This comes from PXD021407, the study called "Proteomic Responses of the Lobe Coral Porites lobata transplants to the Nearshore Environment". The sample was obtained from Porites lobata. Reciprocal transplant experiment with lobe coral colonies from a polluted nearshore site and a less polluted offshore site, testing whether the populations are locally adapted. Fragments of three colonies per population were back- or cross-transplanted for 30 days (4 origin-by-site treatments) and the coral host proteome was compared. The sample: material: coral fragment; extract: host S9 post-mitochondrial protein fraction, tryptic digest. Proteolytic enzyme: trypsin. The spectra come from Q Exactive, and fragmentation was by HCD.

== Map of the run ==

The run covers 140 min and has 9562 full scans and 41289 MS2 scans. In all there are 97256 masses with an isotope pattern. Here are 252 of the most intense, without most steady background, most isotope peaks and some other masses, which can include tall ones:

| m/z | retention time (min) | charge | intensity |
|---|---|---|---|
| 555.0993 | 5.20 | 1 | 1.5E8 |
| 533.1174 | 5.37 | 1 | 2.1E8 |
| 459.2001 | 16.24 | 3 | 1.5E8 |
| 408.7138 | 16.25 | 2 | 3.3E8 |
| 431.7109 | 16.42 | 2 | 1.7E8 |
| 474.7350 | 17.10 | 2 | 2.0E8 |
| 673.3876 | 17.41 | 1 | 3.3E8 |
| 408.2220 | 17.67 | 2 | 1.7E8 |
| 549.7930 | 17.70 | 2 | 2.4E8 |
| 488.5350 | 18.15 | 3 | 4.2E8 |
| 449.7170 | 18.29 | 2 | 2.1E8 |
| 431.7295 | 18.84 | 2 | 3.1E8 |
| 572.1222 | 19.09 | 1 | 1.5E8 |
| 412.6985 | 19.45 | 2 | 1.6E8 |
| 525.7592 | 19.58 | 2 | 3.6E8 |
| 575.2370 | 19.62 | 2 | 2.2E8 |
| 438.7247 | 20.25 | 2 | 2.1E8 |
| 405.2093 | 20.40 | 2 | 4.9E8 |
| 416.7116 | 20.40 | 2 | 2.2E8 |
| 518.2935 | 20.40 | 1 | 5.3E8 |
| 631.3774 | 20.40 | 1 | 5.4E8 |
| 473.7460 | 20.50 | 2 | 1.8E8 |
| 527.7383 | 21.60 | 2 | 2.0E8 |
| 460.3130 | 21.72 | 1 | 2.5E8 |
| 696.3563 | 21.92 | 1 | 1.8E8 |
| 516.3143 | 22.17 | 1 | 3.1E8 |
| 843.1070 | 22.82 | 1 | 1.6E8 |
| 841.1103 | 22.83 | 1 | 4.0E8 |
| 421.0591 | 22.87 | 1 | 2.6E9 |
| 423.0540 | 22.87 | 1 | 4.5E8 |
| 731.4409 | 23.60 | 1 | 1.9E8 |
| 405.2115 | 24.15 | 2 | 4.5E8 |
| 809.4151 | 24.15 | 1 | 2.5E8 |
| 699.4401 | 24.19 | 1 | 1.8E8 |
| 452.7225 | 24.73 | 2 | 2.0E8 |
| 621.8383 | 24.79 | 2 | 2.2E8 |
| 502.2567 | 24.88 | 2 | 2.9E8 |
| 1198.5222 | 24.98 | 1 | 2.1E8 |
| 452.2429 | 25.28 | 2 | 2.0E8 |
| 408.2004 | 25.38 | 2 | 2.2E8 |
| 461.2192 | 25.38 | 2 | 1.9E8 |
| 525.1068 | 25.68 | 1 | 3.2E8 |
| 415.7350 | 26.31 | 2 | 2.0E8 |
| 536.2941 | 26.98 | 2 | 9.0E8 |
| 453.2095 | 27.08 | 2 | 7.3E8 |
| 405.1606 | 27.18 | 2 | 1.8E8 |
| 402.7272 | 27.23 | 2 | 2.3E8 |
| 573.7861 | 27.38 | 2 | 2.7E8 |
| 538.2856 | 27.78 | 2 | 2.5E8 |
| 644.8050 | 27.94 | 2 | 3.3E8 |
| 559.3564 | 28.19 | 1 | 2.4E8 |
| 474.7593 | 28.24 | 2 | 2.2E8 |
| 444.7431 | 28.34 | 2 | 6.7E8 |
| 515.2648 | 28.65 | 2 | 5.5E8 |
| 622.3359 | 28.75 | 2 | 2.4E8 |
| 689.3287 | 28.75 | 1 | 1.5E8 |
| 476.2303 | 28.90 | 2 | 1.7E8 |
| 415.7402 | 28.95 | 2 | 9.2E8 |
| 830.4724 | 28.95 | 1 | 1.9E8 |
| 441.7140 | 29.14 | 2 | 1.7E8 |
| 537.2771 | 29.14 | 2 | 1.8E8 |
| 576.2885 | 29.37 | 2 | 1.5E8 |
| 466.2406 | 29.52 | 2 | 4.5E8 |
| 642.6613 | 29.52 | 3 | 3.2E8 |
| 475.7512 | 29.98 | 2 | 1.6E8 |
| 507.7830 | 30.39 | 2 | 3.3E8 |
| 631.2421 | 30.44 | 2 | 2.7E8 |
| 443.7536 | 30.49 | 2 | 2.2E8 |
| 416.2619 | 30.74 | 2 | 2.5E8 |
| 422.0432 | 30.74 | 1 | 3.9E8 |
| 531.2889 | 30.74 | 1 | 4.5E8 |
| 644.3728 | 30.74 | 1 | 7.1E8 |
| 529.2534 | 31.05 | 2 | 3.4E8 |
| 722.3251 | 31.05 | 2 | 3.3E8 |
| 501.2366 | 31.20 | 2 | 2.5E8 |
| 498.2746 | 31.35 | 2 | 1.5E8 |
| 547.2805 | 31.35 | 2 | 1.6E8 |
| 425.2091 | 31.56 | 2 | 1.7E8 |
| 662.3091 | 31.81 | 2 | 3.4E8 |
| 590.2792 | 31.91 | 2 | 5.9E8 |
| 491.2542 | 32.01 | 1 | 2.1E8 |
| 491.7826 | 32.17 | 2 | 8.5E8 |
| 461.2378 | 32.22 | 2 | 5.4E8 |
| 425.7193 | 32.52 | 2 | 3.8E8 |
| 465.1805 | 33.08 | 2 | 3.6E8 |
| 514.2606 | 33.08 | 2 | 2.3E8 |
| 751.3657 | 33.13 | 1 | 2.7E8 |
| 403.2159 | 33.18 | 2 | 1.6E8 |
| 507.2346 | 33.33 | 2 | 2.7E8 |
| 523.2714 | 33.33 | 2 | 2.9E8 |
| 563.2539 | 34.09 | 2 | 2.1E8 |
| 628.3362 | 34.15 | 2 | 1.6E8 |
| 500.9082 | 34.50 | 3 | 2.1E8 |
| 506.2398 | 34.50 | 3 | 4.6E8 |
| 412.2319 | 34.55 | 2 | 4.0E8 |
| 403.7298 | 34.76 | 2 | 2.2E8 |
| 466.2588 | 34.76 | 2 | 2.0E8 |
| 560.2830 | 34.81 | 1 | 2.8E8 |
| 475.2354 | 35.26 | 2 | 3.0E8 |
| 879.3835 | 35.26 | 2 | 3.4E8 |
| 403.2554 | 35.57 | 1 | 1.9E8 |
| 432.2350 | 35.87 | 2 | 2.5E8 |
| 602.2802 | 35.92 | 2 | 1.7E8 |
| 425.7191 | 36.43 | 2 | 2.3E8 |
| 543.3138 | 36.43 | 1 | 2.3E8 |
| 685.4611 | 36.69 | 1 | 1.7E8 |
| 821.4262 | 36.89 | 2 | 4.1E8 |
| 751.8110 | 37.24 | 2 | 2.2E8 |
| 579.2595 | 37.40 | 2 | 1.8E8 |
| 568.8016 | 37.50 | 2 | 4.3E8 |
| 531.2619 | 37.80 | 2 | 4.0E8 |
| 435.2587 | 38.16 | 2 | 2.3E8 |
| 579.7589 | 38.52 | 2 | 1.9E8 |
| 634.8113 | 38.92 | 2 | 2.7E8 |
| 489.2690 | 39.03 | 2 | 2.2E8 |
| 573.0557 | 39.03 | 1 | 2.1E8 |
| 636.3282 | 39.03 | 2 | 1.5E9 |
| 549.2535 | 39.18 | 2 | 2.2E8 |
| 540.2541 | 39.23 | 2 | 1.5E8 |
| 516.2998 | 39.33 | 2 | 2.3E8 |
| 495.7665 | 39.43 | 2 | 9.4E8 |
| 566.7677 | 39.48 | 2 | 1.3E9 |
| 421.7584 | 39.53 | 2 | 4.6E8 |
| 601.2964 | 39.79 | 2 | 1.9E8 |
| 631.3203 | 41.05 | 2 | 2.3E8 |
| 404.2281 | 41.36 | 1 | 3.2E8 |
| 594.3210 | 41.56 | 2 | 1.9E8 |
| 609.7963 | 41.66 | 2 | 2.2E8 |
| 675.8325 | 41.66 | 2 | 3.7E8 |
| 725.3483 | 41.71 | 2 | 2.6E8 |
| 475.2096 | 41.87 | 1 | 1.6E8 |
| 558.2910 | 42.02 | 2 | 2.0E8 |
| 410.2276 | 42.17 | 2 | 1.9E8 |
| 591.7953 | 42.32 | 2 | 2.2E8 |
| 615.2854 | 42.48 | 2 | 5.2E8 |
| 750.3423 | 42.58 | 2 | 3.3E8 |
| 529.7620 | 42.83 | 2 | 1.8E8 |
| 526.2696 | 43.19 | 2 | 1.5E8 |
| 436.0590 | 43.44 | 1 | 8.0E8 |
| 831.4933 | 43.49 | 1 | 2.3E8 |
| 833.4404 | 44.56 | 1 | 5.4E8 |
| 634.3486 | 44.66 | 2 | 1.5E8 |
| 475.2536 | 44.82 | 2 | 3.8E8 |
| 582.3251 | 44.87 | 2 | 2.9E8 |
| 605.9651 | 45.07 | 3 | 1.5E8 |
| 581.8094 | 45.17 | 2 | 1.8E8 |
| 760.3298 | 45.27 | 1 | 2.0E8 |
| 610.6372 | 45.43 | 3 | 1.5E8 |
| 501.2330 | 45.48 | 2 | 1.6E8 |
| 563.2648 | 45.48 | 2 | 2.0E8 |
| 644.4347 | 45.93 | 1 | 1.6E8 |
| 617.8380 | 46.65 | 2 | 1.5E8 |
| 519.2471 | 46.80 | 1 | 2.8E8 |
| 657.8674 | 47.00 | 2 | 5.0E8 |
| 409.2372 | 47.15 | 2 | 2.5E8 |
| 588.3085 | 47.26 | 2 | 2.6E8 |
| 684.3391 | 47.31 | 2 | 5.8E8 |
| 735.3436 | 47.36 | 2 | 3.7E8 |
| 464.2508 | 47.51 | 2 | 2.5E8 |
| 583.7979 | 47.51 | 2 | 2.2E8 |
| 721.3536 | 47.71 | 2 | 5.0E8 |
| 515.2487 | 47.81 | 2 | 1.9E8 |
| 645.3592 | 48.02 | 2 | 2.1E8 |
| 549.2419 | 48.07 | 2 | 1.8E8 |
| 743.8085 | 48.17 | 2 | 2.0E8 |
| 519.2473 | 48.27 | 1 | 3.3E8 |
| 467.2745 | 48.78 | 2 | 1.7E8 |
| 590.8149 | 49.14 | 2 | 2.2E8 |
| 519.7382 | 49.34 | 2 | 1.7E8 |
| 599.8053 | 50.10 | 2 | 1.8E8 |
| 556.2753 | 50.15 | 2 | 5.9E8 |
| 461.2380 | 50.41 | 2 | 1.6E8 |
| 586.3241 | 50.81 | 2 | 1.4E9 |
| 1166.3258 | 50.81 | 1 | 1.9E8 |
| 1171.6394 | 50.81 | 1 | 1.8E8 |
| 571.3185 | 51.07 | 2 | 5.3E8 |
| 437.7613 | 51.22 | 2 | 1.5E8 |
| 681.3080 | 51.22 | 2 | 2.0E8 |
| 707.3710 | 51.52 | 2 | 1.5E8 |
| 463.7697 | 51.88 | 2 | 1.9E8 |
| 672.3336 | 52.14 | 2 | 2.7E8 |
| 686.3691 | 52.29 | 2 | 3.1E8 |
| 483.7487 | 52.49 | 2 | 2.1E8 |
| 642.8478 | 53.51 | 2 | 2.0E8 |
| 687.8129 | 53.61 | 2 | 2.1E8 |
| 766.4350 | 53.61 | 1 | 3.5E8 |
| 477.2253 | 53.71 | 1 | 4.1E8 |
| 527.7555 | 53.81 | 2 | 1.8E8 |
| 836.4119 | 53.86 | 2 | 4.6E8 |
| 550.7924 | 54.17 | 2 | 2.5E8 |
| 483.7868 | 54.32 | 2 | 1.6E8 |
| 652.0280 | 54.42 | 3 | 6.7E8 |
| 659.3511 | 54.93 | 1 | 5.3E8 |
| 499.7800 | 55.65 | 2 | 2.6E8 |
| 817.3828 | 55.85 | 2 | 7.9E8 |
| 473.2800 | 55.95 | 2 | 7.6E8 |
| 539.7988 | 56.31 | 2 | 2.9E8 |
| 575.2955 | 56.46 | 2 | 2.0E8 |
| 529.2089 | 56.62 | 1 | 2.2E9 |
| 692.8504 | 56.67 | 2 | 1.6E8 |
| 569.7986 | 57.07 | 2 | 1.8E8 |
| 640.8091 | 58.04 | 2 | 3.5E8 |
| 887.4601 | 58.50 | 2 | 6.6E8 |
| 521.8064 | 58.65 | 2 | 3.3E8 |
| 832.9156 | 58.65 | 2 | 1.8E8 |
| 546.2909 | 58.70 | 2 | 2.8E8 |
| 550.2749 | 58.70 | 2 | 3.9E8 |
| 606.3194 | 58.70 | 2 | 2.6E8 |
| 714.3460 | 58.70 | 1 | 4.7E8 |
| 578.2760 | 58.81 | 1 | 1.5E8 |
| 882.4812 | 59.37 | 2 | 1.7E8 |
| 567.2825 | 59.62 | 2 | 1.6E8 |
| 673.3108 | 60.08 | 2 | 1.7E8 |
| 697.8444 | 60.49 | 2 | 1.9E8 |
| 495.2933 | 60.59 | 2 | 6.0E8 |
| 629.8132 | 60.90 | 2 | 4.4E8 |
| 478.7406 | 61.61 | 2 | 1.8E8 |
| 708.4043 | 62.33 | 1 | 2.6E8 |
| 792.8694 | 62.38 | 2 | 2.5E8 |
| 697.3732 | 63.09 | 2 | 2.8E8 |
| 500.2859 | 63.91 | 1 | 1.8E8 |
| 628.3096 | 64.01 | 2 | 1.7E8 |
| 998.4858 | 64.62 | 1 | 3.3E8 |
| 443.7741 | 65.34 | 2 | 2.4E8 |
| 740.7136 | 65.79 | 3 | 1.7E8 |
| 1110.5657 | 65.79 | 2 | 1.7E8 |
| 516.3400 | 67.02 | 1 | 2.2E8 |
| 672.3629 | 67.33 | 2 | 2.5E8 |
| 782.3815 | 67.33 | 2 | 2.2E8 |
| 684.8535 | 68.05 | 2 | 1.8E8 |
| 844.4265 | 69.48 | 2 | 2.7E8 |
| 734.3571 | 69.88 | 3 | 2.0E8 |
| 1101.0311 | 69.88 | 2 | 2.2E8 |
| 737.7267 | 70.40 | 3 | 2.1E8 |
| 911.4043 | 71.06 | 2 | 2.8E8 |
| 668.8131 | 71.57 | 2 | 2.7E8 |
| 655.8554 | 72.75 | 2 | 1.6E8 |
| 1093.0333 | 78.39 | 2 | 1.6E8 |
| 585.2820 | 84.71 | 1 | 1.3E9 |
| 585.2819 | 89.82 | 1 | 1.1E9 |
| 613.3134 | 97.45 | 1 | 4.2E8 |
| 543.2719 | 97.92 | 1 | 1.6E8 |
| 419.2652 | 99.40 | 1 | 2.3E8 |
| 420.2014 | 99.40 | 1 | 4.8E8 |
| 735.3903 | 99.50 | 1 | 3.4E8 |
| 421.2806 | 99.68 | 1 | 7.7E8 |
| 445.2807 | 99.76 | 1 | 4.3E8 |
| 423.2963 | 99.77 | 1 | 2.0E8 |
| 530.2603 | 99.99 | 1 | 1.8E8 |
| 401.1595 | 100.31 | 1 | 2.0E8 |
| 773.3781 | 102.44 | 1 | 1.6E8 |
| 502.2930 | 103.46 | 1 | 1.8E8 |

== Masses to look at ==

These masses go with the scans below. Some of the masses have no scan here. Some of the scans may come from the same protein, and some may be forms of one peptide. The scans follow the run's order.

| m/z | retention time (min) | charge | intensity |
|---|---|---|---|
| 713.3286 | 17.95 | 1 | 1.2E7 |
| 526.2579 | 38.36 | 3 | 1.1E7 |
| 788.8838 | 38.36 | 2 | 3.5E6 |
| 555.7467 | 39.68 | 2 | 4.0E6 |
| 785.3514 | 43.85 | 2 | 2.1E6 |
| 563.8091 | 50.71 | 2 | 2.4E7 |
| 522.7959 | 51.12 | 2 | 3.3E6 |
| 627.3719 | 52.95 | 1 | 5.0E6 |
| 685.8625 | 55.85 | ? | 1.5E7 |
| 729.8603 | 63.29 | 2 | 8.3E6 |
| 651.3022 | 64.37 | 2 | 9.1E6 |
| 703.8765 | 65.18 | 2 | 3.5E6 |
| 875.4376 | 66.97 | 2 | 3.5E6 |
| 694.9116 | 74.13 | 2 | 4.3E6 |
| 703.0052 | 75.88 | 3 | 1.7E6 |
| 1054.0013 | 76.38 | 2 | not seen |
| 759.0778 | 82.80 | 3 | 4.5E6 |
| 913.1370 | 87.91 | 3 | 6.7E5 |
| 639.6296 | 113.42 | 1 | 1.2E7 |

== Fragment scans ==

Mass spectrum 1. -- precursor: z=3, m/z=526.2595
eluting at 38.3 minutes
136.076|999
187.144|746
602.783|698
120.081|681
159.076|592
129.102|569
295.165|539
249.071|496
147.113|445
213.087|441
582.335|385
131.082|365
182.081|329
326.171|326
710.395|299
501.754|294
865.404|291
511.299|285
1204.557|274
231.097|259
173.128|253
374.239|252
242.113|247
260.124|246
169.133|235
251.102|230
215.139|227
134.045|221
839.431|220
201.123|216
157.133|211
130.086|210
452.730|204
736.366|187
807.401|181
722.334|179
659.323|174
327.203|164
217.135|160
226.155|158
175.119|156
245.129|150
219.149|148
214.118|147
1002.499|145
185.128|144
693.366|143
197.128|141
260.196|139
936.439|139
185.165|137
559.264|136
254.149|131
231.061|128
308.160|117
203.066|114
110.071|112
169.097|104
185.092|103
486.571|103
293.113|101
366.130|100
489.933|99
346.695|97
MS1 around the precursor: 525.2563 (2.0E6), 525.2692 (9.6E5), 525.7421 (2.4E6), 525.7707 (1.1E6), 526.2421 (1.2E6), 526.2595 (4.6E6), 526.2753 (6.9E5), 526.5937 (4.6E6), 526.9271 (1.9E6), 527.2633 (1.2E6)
Fragment annotation:
- y1, 147.113
- y2, 260.196
- y3, 374.239
- y4, 511.299
- y5, 582.335
- y6, 710.395
- y7, 839.431
- y8, 1002.499
- y8^2, 501.754
- y9^2, 559.264
- y10, 1204.557
- y10^2, 602.783
- y11^2, 659.323
- b2, 159.076
- b3, 260.124
- y1-H2O, 129.102
- y1-NH3, 130.086
- y6-NH3, 693.366
- b3-H2O, 242.113
- a2, 131.082
- int(IS-CO), 173.128
- int(TI-CO), 187.144
- int(TI-H2O), 197.128
- int(IS), 201.123
- int(SD), 203.066
- int(TI), 215.139
- int(YE), 293.113
- int(SDY), 366.130
- imm(H), 110.071
- imm(Y), 136.076
Peptide: TGTISDYEQAHNLK
Est. probability: 99%

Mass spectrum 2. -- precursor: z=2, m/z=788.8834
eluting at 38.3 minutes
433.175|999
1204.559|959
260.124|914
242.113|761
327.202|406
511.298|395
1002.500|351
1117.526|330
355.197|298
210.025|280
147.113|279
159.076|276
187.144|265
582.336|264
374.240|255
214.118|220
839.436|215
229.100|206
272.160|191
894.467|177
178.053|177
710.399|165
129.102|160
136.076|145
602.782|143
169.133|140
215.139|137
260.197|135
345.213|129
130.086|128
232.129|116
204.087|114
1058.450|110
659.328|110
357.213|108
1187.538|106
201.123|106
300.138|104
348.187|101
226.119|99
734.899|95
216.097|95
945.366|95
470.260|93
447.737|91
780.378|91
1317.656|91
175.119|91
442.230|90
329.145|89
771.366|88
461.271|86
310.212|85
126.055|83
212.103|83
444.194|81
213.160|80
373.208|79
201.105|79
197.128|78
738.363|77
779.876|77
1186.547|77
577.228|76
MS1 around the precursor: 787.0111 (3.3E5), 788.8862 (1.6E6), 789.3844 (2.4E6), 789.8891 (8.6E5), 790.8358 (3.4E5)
Same neutral mass as scan 1, in a different charge state and at about the same time. Shared peaks include that scan's y4, y5, y6, y7, y8, y10, y10^2 and y11^2.
Fragment annotation:
- y1, 147.113
- y2, 260.197
- y3, 374.240
- y4, 511.298
- y5, 582.336
- y6, 710.399
- y7, 839.436
- y8, 1002.500
- y9, 1117.526
- y10, 1204.559
- y10^2, 602.782
- y11^2, 659.328
- y13^2, 738.363
- b2, 159.076
- b3, 260.124
- b4, 373.208
- y1-H2O, 129.102
- y1-NH3, 130.086
- y3-NH3, 357.213
- y10-H2O, 1186.547
- y10-NH3, 1187.538
- b3-H2O, 242.113
- b4-H2O, 355.197
- b5-H2O, 442.230
- a3, 232.129
- a4, 345.213
- precursor-H2O^2, 779.876
- precursor-NH3^2, 780.378
- int(TI-CO), 187.144
- int(TI-H2O), 197.128
- int(IS), 201.123
- int(TI), 215.139
- int(GTI), 272.160
- int(EQA), 329.145
- imm(Y), 136.076
Peptide: TGTISDYEQAHNLK
Est. probability: 99%

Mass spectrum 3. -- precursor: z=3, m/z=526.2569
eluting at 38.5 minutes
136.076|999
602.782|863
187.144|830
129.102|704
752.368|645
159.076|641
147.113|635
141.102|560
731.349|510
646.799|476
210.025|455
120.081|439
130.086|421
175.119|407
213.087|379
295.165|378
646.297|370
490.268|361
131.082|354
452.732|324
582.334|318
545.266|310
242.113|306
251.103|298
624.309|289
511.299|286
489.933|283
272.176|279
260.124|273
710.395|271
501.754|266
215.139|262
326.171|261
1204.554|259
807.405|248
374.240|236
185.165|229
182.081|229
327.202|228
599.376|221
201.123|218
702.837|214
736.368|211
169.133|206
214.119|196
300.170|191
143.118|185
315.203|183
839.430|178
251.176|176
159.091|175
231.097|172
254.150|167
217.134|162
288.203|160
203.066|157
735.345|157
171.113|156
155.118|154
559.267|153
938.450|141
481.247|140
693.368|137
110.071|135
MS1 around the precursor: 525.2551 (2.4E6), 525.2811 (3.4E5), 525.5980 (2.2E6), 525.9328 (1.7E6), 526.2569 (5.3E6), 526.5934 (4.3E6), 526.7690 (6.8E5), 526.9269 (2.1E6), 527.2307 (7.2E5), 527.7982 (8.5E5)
Same neutral mass as scan 2, in a different charge state and at about the same time. Recurring here: scan 2's y1, y3, y4, y5, y6, y7, y10 and y10^2.
Fragment annotation:
- y1, 147.113
- y3, 374.240
- y4, 511.299
- y5, 582.334
- y6, 710.395
- y7, 839.430
- y8^2, 501.754
- y9^2, 559.267
- y10, 1204.554
- y10^2, 602.782
- b2, 159.076
- b3, 260.124
- y1-H2O, 129.102
- y1-NH3, 130.086
- y6-NH3, 693.368
- b3-H2O, 242.113
- a2, 131.082
- imm(H), 110.071
- imm(Y), 136.076
Peptide: TGTISDYEQAHNLK
Est. probability: 99%

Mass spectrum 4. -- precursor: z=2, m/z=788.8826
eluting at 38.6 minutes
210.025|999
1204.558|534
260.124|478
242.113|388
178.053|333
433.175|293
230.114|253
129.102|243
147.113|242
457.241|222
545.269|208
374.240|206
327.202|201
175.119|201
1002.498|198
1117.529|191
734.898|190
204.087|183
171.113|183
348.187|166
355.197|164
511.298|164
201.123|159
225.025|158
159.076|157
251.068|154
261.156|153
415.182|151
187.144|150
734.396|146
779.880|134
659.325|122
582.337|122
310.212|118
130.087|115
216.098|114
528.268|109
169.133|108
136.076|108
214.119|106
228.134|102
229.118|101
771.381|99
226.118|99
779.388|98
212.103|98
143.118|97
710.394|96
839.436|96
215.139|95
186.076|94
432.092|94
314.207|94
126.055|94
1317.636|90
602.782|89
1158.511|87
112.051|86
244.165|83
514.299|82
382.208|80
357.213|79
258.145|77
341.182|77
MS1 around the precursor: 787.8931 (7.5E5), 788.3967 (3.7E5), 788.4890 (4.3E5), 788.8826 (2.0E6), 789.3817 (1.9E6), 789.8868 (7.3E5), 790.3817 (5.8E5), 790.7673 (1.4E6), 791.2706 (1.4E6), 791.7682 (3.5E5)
Same precursor as scan 2 and at about the same time. Shared peaks include scan 2's y5, y6, y7, y8, y9, y10, y10^2 and y11^2.
Fragment annotation:
- y1, 147.113
- y3, 374.240
- y4, 511.298
- y5, 582.337
- y6, 710.394
- y7, 839.436
- y8, 1002.498
- y9, 1117.529
- y10, 1204.558
- y10^2, 602.782
- y11, 1317.636
- y11^2, 659.325
- b2, 159.076
- b3, 260.124
- y1-H2O, 129.102
- y1-NH3, 130.087
- y3-NH3, 357.213
- b3-H2O, 242.113
- b4-H2O, 355.197
- precursor-H2O^2, 779.880
- imm(Y), 136.076
Peptide: TGTISDYEQAHNLK
Est. probability: 99%

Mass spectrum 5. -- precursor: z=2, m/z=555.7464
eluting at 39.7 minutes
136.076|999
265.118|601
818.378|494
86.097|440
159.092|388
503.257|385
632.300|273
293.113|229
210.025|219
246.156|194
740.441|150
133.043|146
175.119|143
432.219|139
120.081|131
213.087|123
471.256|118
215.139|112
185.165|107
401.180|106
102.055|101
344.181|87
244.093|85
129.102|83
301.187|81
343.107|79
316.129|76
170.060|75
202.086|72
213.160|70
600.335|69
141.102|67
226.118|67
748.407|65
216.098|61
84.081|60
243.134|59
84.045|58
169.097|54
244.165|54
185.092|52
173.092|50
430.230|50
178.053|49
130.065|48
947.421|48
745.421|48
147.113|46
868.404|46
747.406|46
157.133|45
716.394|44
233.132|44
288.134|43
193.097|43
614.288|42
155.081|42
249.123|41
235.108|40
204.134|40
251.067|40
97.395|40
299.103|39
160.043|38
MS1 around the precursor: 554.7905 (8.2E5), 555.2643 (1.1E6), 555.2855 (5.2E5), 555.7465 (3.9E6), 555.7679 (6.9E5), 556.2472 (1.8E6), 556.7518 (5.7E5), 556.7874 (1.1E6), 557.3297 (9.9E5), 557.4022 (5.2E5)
Fragment annotation:
- y1, 175.119
- y2, 246.156
- y4, 432.219
- y5, 503.257
- y6, 632.300
- y7, 818.378
- y8, 947.421
- b2, 293.113
- y6-H2O, 614.288
- y7-NH3^2, 401.180
- a2, 265.118
- int(EW-CO), 288.134
- int(EW), 316.129
- imm(E-H2O), 84.045
- imm(E), 102.055
- imm(Y), 136.076
- imm(W), 159.092
Peptide: YEWEAGEAR
Est. probability: 99%
Probably co-isolated: EAC[+57.0215]FAVEGPK (2+, m/z 554.26): y1 147.113, y2 244.165, y3 301.187, y4 430.230, y6 600.335, y7 747.406

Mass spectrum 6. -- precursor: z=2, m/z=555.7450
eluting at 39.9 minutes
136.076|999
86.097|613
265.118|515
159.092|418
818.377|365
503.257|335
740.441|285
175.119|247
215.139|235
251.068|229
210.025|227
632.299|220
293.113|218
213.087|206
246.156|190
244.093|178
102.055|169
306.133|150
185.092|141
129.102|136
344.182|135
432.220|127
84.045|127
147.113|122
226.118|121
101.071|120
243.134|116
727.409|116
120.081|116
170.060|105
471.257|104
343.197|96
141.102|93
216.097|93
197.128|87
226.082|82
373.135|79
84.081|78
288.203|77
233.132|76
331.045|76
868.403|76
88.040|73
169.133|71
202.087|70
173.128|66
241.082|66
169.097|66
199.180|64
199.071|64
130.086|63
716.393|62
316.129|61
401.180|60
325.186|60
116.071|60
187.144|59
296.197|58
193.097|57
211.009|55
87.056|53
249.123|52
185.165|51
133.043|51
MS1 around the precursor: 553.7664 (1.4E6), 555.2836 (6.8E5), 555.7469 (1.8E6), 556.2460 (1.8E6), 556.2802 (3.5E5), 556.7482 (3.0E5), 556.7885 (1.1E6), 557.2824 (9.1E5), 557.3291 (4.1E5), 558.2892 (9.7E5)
Same precursor as scan 5 and at about the same time. The peaks in common include scan 5's b2, y1, y2, y4, y5, y6 and y7.
Fragment annotation:
- y1, 175.119
- y2, 246.156
- y4, 432.220
- y5, 503.257
- y6, 632.299
- y7, 818.377
- b2, 293.113
- y7-NH3^2, 401.180
- a2, 265.118
- imm(E-H2O), 84.045
- imm(E), 102.055
- imm(Y), 136.076
- imm(W), 159.092
Peptide: YEWEAGEAR
Est. probability: 99%

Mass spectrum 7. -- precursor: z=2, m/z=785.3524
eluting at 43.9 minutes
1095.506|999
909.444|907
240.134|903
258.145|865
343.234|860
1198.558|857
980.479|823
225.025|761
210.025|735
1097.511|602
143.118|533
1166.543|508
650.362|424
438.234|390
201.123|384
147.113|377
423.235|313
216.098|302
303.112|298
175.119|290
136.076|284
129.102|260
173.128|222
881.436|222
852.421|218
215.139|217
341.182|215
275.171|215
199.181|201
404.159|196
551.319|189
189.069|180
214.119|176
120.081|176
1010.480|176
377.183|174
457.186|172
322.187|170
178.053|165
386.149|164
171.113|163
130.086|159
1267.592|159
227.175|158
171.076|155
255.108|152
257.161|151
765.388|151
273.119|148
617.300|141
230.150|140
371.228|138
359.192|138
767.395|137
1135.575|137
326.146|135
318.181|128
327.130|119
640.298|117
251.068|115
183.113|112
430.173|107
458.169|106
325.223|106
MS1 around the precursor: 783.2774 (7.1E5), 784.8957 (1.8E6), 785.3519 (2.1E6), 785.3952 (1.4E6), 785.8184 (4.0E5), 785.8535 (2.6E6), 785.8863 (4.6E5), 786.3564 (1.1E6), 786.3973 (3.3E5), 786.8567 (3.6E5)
Fragment annotation:
- y1, 175.119
- y2, 322.187
- y3, 423.235
- y5, 650.362
- y6, 765.388
- y7, 852.421
- y8, 909.444
- y9, 980.479
- y10, 1095.506
- y11, 1166.543
- y12, 1267.592
- b2, 189.069
- b3, 303.112
- b4, 404.159
- b4-H2O, 386.149
- b5-H2O, 457.186
- b5-NH3, 458.169
- int(AGS), 216.098
- int(GNT-H2O), 255.108
- int(GNT), 273.119
- imm(F), 120.081
Peptide: MGNTADAGSDNITFR
Est. probability: 99%

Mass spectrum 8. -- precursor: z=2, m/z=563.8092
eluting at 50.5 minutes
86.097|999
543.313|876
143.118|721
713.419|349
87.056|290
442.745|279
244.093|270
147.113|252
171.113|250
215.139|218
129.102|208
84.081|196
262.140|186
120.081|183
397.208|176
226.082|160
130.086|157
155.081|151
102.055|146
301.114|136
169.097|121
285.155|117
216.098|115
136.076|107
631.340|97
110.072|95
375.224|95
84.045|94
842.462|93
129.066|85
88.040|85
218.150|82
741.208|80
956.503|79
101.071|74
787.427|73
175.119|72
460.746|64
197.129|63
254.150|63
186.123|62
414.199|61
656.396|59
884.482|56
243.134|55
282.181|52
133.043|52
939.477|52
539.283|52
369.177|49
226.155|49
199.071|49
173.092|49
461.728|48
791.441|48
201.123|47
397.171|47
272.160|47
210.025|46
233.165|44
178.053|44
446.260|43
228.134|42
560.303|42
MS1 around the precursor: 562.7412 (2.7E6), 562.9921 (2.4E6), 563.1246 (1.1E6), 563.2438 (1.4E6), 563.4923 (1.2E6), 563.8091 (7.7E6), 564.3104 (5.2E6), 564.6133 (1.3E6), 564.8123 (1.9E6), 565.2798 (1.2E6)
Fragment annotation:
- y1, 147.113
- y2, 262.140
- y3, 375.224
- y4, 446.260
- y5, 543.313
- y5^2, 272.160
- y6, 656.396
- y7, 713.419
- y8, 842.462
- y9, 956.503
- b2, 171.113
- b3, 285.155
- b4, 414.199
- y1-H2O, 129.102
- y1-NH3, 130.086
- y9-NH3, 939.477
- b4-NH3, 397.171
- a2, 143.118
- int(PA), 169.097
- int(NE-CO), 216.098
- int(NE-H2O), 226.082
- int(LN), 228.134
- int(NE), 244.093
- int(IPA), 282.181
- int(NEG), 301.114
- int(EGIP), 397.208
- imm(E-H2O), 84.045
- imm(K-NH3), 84.081
- imm(L/I), 86.097
- imm(N), 87.056
- imm(D), 88.040
- imm(E), 102.055
Peptide: GLNEGIPALDK
Est. probability: 99%

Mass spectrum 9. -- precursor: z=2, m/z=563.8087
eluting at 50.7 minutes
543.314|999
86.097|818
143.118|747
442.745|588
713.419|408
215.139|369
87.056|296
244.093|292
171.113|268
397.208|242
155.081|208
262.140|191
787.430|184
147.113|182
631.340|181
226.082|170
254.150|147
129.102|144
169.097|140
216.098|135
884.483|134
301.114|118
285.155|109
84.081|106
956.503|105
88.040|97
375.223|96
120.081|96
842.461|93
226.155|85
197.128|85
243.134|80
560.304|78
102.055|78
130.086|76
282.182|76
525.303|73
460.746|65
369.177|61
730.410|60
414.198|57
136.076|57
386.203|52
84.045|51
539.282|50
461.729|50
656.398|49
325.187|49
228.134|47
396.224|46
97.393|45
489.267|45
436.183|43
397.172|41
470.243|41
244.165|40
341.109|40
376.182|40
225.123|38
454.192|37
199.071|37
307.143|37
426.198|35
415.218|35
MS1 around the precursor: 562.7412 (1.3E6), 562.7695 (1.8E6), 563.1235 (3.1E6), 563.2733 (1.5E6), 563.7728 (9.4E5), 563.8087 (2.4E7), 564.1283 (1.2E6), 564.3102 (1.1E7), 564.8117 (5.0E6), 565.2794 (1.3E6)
The same precursor as scan 8 and at about the same time. Recurring here: scan 8's y1, y2, y3, y5, y6, y7, y8 and y9.
Fragment annotation:
- y1, 147.113
- y2, 262.140
- y3, 375.223
- y5, 543.314
- y6, 656.398
- y7, 713.419
- y8, 842.461
- y9, 956.503
- b2, 171.113
- b3, 285.155
- b4, 414.198
- y1-H2O, 129.102
- y1-NH3, 130.086
- y5-H2O, 525.303
- y9-NH3^2, 470.243
- b4-NH3, 397.172
- b5-NH3, 454.192
- a2, 143.118
- a4, 386.203
- int(PA), 169.097
- int(NE-CO), 216.098
- int(NE-H2O), 226.082
- int(LN), 228.134
- int(NE), 244.093
- int(IPA), 282.182
- int(NEG), 301.114
- int(EGIP), 397.208
- imm(E-H2O), 84.045
- imm(K-NH3), 84.081
- imm(L/I), 86.097
- imm(N), 87.056
- imm(D), 88.040
- imm(E), 102.055
Peptide: GLNEGIPALDK
Est. probability: 99%

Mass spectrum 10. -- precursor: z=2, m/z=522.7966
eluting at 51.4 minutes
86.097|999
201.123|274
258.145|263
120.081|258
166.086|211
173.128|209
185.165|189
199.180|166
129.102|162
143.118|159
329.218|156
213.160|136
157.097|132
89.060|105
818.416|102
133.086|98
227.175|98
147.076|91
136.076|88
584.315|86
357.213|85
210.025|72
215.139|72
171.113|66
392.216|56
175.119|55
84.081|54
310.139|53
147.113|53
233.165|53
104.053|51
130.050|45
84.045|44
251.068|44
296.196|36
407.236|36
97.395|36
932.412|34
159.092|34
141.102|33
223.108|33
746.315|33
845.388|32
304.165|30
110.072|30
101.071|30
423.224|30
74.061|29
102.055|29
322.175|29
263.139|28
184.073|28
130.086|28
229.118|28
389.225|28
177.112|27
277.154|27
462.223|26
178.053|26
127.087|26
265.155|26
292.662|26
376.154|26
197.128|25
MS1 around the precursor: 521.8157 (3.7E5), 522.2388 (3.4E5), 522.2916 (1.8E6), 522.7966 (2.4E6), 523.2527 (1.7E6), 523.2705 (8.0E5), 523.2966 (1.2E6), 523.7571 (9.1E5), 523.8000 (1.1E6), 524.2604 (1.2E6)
Fragment annotation: no assignments
Peptide: unknown

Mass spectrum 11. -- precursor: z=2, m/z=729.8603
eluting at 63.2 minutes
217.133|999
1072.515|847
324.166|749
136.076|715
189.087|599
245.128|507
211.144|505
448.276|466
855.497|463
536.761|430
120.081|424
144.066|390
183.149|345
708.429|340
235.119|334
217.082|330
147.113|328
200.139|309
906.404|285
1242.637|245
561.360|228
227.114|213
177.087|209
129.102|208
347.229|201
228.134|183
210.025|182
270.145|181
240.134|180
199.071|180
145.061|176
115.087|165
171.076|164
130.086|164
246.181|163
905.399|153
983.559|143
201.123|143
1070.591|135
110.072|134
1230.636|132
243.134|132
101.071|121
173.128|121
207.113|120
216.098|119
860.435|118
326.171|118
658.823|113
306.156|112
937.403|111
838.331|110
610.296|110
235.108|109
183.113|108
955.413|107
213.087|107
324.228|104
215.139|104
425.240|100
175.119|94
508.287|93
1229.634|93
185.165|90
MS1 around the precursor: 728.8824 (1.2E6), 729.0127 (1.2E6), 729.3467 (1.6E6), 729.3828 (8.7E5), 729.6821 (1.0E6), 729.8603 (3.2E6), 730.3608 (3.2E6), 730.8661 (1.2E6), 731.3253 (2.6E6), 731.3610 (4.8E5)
Fragment annotation:
- y1, 147.113
- y8, 860.435
- y10, 1072.515
- y10^2, 536.761
- y11^2, 610.296
- y12^2, 658.823
- b3, 240.134
- y1-H2O, 129.102
- y1-NH3, 130.086
- a2, 115.087
- imm(F), 120.081
Peptide: AAPFPDGLAEDIDK
Est. probability: 90%

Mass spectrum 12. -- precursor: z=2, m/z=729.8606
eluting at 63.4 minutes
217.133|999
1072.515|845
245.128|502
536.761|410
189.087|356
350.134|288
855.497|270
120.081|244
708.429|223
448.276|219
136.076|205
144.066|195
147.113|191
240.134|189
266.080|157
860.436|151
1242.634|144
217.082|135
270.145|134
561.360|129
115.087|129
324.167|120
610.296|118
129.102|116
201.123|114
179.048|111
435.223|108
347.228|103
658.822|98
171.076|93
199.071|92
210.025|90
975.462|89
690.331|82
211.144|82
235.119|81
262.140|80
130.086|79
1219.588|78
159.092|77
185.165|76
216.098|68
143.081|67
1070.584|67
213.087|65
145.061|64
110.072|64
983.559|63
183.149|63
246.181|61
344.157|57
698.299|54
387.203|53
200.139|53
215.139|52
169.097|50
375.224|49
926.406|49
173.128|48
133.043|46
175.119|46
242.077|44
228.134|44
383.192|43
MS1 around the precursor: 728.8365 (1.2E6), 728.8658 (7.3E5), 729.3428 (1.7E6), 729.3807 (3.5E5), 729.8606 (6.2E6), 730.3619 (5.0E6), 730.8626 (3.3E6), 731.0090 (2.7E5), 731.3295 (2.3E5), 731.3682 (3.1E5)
Same precursor as scan 11 and at about the same time. The peaks in common include scan 11's b3, y1, y8, y10, y10^2, y11^2 and y12^2.
Fragment annotation:
- y1, 147.113
- y2, 262.140
- y3, 375.224
- y6, 690.331
- y8, 860.436
- y9, 975.462
- y10, 1072.515
- y10^2, 536.761
- y11, 1219.588
- y11^2, 610.296
- y12^2, 658.822
- b2, 143.081
- b3, 240.134
- b4, 387.203
- y1-H2O, 129.102
- y1-NH3, 130.086
- a2, 115.087
- int(PDGL), 383.192
- imm(F), 120.081
Peptide: AAPFPDGLAEDIDK
Est. probability: 99%

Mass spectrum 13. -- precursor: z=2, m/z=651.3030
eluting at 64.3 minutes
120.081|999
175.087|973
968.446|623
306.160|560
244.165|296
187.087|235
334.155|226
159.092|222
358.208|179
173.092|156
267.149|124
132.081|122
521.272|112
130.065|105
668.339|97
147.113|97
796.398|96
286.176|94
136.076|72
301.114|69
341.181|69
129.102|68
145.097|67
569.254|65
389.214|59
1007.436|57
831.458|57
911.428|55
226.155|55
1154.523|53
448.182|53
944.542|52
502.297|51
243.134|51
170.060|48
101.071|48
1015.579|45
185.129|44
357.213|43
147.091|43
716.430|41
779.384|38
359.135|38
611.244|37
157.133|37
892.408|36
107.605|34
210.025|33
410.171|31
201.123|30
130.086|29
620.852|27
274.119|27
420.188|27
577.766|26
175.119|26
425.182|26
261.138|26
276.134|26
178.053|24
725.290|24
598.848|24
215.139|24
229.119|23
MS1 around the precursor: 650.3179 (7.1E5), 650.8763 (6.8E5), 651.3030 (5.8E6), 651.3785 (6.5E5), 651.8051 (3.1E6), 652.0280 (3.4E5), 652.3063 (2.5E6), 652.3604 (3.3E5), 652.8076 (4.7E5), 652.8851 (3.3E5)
Fragment annotation:
- y1, 147.113
- y2, 244.165
- y3, 358.208
- y4, 521.272
- y5, 668.339
- y6, 796.398
- y7, 911.428
- y8, 968.446
- y9, 1154.523
- y9^2, 577.766
- b2, 334.155
- y1-H2O, 129.102
- y1-NH3, 130.086
- y2-H2O, 226.155
- y3-NH3, 341.181
- y9-NH3^2, 569.254
- a2, 306.160
- int(QF), 276.134
- int(GDQ), 301.114
- int(WGD), 359.135
- int(FYN), 425.182
- int(GDQF), 448.182
- imm(Q), 101.071
- imm(F), 120.081
- imm(Y), 136.076
- imm(W), 159.092
Peptide: FWGDQFYNPK
Est. probability: 99%

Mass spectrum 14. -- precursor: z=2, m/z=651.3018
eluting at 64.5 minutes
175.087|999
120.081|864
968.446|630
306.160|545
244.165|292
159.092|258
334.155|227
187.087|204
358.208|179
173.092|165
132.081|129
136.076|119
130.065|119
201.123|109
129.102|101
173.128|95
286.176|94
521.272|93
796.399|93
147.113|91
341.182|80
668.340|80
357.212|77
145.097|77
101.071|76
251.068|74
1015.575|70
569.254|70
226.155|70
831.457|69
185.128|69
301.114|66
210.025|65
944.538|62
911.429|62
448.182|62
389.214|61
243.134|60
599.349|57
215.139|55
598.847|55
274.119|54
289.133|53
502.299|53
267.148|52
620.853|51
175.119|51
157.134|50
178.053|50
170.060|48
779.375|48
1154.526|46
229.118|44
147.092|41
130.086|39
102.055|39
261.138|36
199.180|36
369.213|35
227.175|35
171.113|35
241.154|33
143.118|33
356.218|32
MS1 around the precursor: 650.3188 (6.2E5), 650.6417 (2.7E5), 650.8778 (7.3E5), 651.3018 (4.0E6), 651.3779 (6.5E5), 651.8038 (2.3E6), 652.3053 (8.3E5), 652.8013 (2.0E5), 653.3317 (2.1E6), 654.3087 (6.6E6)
The same precursor as scan 13 and at about the same time. Recurring here: scan 13's y2, y3, y4, y5, y6, y7, y8 and y9.
Fragment annotation:
- y1, 147.113
- y2, 244.165
- y3, 358.208
- y4, 521.272
- y5, 668.340
- y6, 796.399
- y7, 911.429
- y8, 968.446
- y9, 1154.526
- b2, 334.155
- y1-H2O, 129.102
- y1-NH3, 130.086
- y2-H2O, 226.155
- y3-NH3, 341.182
- y6-NH3, 779.375
- y9-NH3^2, 569.254
- a2, 306.160
- int(GDQ), 301.114
- int(GDQF), 448.182
- imm(Q), 101.071
- imm(F), 120.081
- imm(Y), 136.076
- imm(W), 159.092
Peptide: FWGDQFYNPK
Est. probability: 99%

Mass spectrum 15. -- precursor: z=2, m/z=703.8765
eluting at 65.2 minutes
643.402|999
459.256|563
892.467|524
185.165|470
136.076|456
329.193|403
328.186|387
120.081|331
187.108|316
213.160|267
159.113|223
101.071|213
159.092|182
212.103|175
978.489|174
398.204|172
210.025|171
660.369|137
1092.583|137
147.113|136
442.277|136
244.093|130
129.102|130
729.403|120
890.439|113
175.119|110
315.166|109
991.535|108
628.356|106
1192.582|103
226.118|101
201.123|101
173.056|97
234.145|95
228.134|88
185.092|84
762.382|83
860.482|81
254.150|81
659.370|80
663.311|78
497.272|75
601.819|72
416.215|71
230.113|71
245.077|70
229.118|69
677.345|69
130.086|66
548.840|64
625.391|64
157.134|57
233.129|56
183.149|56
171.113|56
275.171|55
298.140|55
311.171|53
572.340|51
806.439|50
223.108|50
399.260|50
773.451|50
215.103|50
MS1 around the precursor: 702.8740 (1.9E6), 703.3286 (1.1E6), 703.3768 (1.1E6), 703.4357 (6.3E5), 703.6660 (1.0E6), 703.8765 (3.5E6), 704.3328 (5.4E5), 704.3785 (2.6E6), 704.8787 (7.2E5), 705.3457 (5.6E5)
Fragment annotation:
- y1, 175.119
- y3, 329.193
- y4, 442.277
- y5, 628.356
- y6, 729.403
- y7, 892.467
- y8, 991.535
- y9, 1092.583
- b2, 187.108
- b3, 315.166
- b4, 416.215
- y10-H2O^2, 601.819
- b3-NH3, 298.140
- b4-H2O, 398.204
- b5-H2O, 497.272
- a2, 159.113
- imm(Q), 101.071
- imm(Y), 136.076
- imm(W), 159.092
Peptide: SVQTVYTWLPGR
Est. probability: 99%

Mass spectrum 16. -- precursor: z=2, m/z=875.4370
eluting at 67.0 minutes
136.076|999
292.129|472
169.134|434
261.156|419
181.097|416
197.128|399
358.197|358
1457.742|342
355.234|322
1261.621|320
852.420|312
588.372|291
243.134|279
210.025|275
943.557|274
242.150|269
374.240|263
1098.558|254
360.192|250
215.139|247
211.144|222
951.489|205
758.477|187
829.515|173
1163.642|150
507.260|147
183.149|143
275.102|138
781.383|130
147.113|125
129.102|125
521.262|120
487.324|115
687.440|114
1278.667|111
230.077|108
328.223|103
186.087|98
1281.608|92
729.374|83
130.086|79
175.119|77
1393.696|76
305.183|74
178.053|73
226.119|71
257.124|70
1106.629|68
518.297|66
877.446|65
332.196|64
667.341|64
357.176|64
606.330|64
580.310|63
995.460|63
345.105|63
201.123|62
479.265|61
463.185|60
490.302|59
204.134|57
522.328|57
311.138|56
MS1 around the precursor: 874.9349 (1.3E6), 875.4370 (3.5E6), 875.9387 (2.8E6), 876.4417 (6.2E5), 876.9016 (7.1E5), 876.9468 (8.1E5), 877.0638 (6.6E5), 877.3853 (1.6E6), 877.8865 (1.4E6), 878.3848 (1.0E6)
Fragment annotation:
- y1, 147.113
- y2, 204.134
- y3, 261.156
- y4, 374.240
- y5, 487.324
- y6, 588.372
- y7, 687.440
- y8, 758.477
- y9, 829.515
- y10, 943.557
- y11, 1106.629
- y12, 1163.642
- y13, 1278.667
- y14, 1393.696
- b2, 243.134
- b3, 357.176
- y1-H2O, 129.102
- y1-NH3, 130.086
- a2, 215.139
- int(AAV), 242.150
- int(NAA), 257.124
- int(TLL), 328.223
- int(NDD), 345.105
- imm(Y), 136.076
Peptide: LENDDGYNAAVTLLGGK
Est. probability: 99%

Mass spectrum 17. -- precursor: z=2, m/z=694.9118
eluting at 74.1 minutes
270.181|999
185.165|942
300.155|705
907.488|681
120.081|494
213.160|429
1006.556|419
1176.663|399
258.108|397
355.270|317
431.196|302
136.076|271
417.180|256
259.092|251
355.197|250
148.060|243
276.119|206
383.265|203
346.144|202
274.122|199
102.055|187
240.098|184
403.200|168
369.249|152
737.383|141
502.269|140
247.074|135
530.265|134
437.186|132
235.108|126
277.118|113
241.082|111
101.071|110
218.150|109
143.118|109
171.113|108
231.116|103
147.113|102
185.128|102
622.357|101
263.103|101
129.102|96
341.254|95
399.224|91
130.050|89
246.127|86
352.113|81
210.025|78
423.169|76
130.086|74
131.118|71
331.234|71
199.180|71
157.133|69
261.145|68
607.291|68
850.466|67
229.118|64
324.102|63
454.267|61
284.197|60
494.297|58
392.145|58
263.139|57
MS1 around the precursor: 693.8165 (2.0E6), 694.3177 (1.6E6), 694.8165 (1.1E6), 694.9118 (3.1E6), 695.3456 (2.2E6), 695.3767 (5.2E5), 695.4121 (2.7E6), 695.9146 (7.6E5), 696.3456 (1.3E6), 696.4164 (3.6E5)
Fragment annotation:
- y1, 147.113
- y2, 218.150
- y3, 331.234
- y4, 494.297
- y5, 622.357
- y6, 737.383
- y7, 850.466
- y8, 907.488
- y9, 1006.556
- y11, 1176.663
- b2, 213.160
- b3, 270.181
- b4, 383.265
- y1-H2O, 129.102
- y1-NH3, 130.086
- a2, 185.165
- a4, 355.270
- int(GL-CO), 143.118
- int(LA-CO), 157.133
- int(GL), 171.113
- int(LA), 185.128
- int(ID), 229.118
- int(VGLV), 369.249
- imm(Q), 101.071
- imm(Y), 136.076
Peptide: IVGLVGIDQYLAK
Est. probability: 99%

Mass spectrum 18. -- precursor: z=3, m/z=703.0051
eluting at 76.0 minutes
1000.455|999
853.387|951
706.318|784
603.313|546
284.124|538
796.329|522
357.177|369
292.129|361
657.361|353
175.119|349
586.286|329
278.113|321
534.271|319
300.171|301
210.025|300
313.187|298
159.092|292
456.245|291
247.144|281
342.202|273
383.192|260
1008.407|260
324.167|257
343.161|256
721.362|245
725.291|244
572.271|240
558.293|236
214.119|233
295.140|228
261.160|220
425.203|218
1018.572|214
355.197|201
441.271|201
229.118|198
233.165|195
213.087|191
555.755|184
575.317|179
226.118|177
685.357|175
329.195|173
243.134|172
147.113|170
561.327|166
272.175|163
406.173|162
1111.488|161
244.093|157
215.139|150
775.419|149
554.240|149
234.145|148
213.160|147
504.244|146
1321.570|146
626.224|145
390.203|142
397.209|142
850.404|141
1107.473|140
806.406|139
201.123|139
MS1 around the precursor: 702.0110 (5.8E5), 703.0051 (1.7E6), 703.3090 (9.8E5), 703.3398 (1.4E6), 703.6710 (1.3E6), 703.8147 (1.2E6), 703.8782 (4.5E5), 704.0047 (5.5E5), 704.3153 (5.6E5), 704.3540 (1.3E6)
Fragment annotation:
- y1, 147.113
- y2, 234.145
- y5, 561.327
- b2, 300.171
- a2, 272.175
- imm(W), 159.092
Peptide: IWC[+57.0215]FGPEGTGPNMVIDVSK
Est. probability: 40%

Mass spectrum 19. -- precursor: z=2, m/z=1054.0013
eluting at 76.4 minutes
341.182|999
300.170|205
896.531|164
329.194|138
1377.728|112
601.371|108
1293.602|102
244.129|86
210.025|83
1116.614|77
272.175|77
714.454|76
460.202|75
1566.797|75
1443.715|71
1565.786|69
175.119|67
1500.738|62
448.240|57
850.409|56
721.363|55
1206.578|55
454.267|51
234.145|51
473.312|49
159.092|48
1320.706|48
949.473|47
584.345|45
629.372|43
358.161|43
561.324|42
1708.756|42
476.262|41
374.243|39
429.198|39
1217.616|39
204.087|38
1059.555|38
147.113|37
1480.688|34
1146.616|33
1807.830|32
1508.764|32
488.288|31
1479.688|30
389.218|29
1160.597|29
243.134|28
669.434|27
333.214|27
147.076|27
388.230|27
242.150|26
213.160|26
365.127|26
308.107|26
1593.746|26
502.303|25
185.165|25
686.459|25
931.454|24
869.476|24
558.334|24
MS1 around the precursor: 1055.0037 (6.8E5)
Fragment annotation:
- y1, 147.113
- y2, 234.145
- y3, 333.214
- y4, 448.240
- y5, 561.324
- y10, 1059.555
- y11, 1160.597
- y12, 1217.616
- y14, 1443.715
- y15, 1500.738
- y17, 1807.830
- b2, 300.170
- b3, 460.202
- a2, 272.175
- int(C[+57.0215]FG), 365.127
- imm(W), 159.092
Peptide: IWC[+57.0215]FGPEGTGPNMVIDVSK
Est. probability: 99%

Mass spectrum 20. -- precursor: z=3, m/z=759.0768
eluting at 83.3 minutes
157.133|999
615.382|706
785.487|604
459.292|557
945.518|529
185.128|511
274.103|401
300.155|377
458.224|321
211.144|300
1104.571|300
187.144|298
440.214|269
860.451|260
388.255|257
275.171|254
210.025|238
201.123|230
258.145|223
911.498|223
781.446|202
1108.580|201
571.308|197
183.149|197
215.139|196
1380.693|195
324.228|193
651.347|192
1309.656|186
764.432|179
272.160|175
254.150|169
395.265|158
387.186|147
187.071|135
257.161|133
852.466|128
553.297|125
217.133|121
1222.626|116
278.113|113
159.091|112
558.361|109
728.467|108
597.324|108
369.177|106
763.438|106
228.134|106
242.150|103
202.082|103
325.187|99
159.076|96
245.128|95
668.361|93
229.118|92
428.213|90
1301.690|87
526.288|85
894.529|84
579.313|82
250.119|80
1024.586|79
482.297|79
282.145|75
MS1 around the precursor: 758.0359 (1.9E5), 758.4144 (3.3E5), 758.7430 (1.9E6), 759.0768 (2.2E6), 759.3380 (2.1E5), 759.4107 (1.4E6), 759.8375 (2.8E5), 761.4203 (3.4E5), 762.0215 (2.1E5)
Fragment annotation: no assignments
Peptide: not identified

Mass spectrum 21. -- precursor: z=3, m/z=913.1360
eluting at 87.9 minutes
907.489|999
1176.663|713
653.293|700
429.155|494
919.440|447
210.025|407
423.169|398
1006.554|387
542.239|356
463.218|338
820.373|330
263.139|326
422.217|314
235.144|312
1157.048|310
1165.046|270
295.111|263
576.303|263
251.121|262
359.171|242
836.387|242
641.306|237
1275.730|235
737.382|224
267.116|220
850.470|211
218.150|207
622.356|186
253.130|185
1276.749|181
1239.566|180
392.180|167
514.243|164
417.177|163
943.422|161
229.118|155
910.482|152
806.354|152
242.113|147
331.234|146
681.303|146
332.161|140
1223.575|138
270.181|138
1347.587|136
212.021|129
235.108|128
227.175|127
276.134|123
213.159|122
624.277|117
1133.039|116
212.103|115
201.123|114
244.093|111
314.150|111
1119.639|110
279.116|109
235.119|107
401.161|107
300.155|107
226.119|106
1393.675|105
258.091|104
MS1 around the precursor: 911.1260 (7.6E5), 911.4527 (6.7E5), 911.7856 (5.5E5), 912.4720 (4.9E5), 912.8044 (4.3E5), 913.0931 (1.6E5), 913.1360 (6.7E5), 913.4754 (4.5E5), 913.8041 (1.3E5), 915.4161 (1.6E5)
Fragment annotation:
- y2, 218.150
- y3, 331.234
- y5, 622.356
- y6, 737.382
- y7, 850.470
- y8, 907.489
- y9, 1006.554
- y10, 1119.639
- y11, 1176.663
- y12, 1275.730
- b2, 263.139
- b3, 392.180
- b4, 463.218
- b5, 576.303
- b7, 820.373
- b8, 919.440
- b12, 1347.587
- y2-NH3, 201.123
- a2, 235.144
- int(IVG), 270.181
- int(VEA), 300.155
- int(PC[+57.0215]GN), 429.155
- int(PC[+57.0215]GNI), 542.239
- int(PC[+57.0215]GNIV), 641.306
Peptide: YVEAIEDVPC[+57.0215]GNIVGLVGIDQYLAK isolated at M+2
Est. probability: 90%
Competing matches: YVEAIEDVPC[+57.0215]GN[+0.9840]IVGLVGIDQYLAK isolated at M+1 [10%]
Deamidation and a 13C precursor both add about 1 Da.

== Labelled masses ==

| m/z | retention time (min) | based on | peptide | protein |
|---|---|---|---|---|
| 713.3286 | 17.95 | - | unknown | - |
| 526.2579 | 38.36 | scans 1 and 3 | TGTISDYEQAHNLK | Tr-type G domain-containing protein (A0ABN8RKH9) |
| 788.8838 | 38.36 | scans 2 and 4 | TGTISDYEQAHNLK | Tr-type G domain-containing protein (A0ABN8RKH9) |
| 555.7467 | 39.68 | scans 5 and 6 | YEWEAGEAR | Tr-type G domain-containing protein (A0ABN8RKH9) |
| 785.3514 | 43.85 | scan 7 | MGNTADAGSDNITFR | Sulfatase-modifying factor enzyme-like domain-containing protein (A0ABN8NT68) |
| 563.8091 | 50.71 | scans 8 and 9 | GLNEGIPALDK | Tr-type G domain-containing protein (A0ABN8RKH9) |
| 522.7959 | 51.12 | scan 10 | unknown | - |
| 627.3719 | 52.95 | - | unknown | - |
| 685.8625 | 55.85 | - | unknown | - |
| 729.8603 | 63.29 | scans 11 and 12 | AAPFPDGLAEDIDK | Tr-type G domain-containing protein (A0ABN8RKH9) |
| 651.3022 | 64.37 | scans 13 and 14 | FWGDQFYNPK | Tr-type G domain-containing protein (A0ABN8RKH9) |
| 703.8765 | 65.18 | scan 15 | SVQTVYTWLPGR | Ig-like domain-containing protein (A0ABN8NPF4) |
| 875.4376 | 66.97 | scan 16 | LENDDGYNAAVTLLGGK | Sulfatase-modifying factor enzyme-like domain-containing protein (A0ABN8NT68) |
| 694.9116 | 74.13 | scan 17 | IVGLVGIDQYLAK | Tr-type G domain-containing protein (A0ABN8RKH9) |
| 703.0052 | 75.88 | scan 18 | IWC[+57.0215]FGPEGTGPNMVIDVSK (only a guess) | Tr-type G domain-containing protein (A0ABN8RKH9), if the peptide is right |
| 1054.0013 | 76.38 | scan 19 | IWC[+57.0215]FGPEGTGPNMVIDVSK | Tr-type G domain-containing protein (A0ABN8RKH9) |
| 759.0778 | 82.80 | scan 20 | unknown | - |
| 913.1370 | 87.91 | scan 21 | YVEAIEDVPC[+57.0215]GNIVGLVGIDQYLAK isolated at M+2 | Tr-type G domain-containing protein (A0ABN8RKH9) |
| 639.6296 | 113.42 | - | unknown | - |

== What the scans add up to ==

- Scans 1, 2, 3, 4, 5, 6, 8, 9, 11, 12, 13, 14, 17, 19 and 21: 8 peptides of Tr-type G domain-containing protein (PLOB_00020036, A0ABN8RKH9). These scans cover residues 234-243, 427-465, 576-589, 609-617, 619-637 and 813-823 of its 828 residues. Scan 18 may belong here too.
- Scans 7 and 16: 2 peptides of Sulfatase-modifying factor enzyme-like domain-containing protein (PLOB_00028918, A0ABN8NT68). These scans cover residues 39-55 and 294-308 of its 318 residues.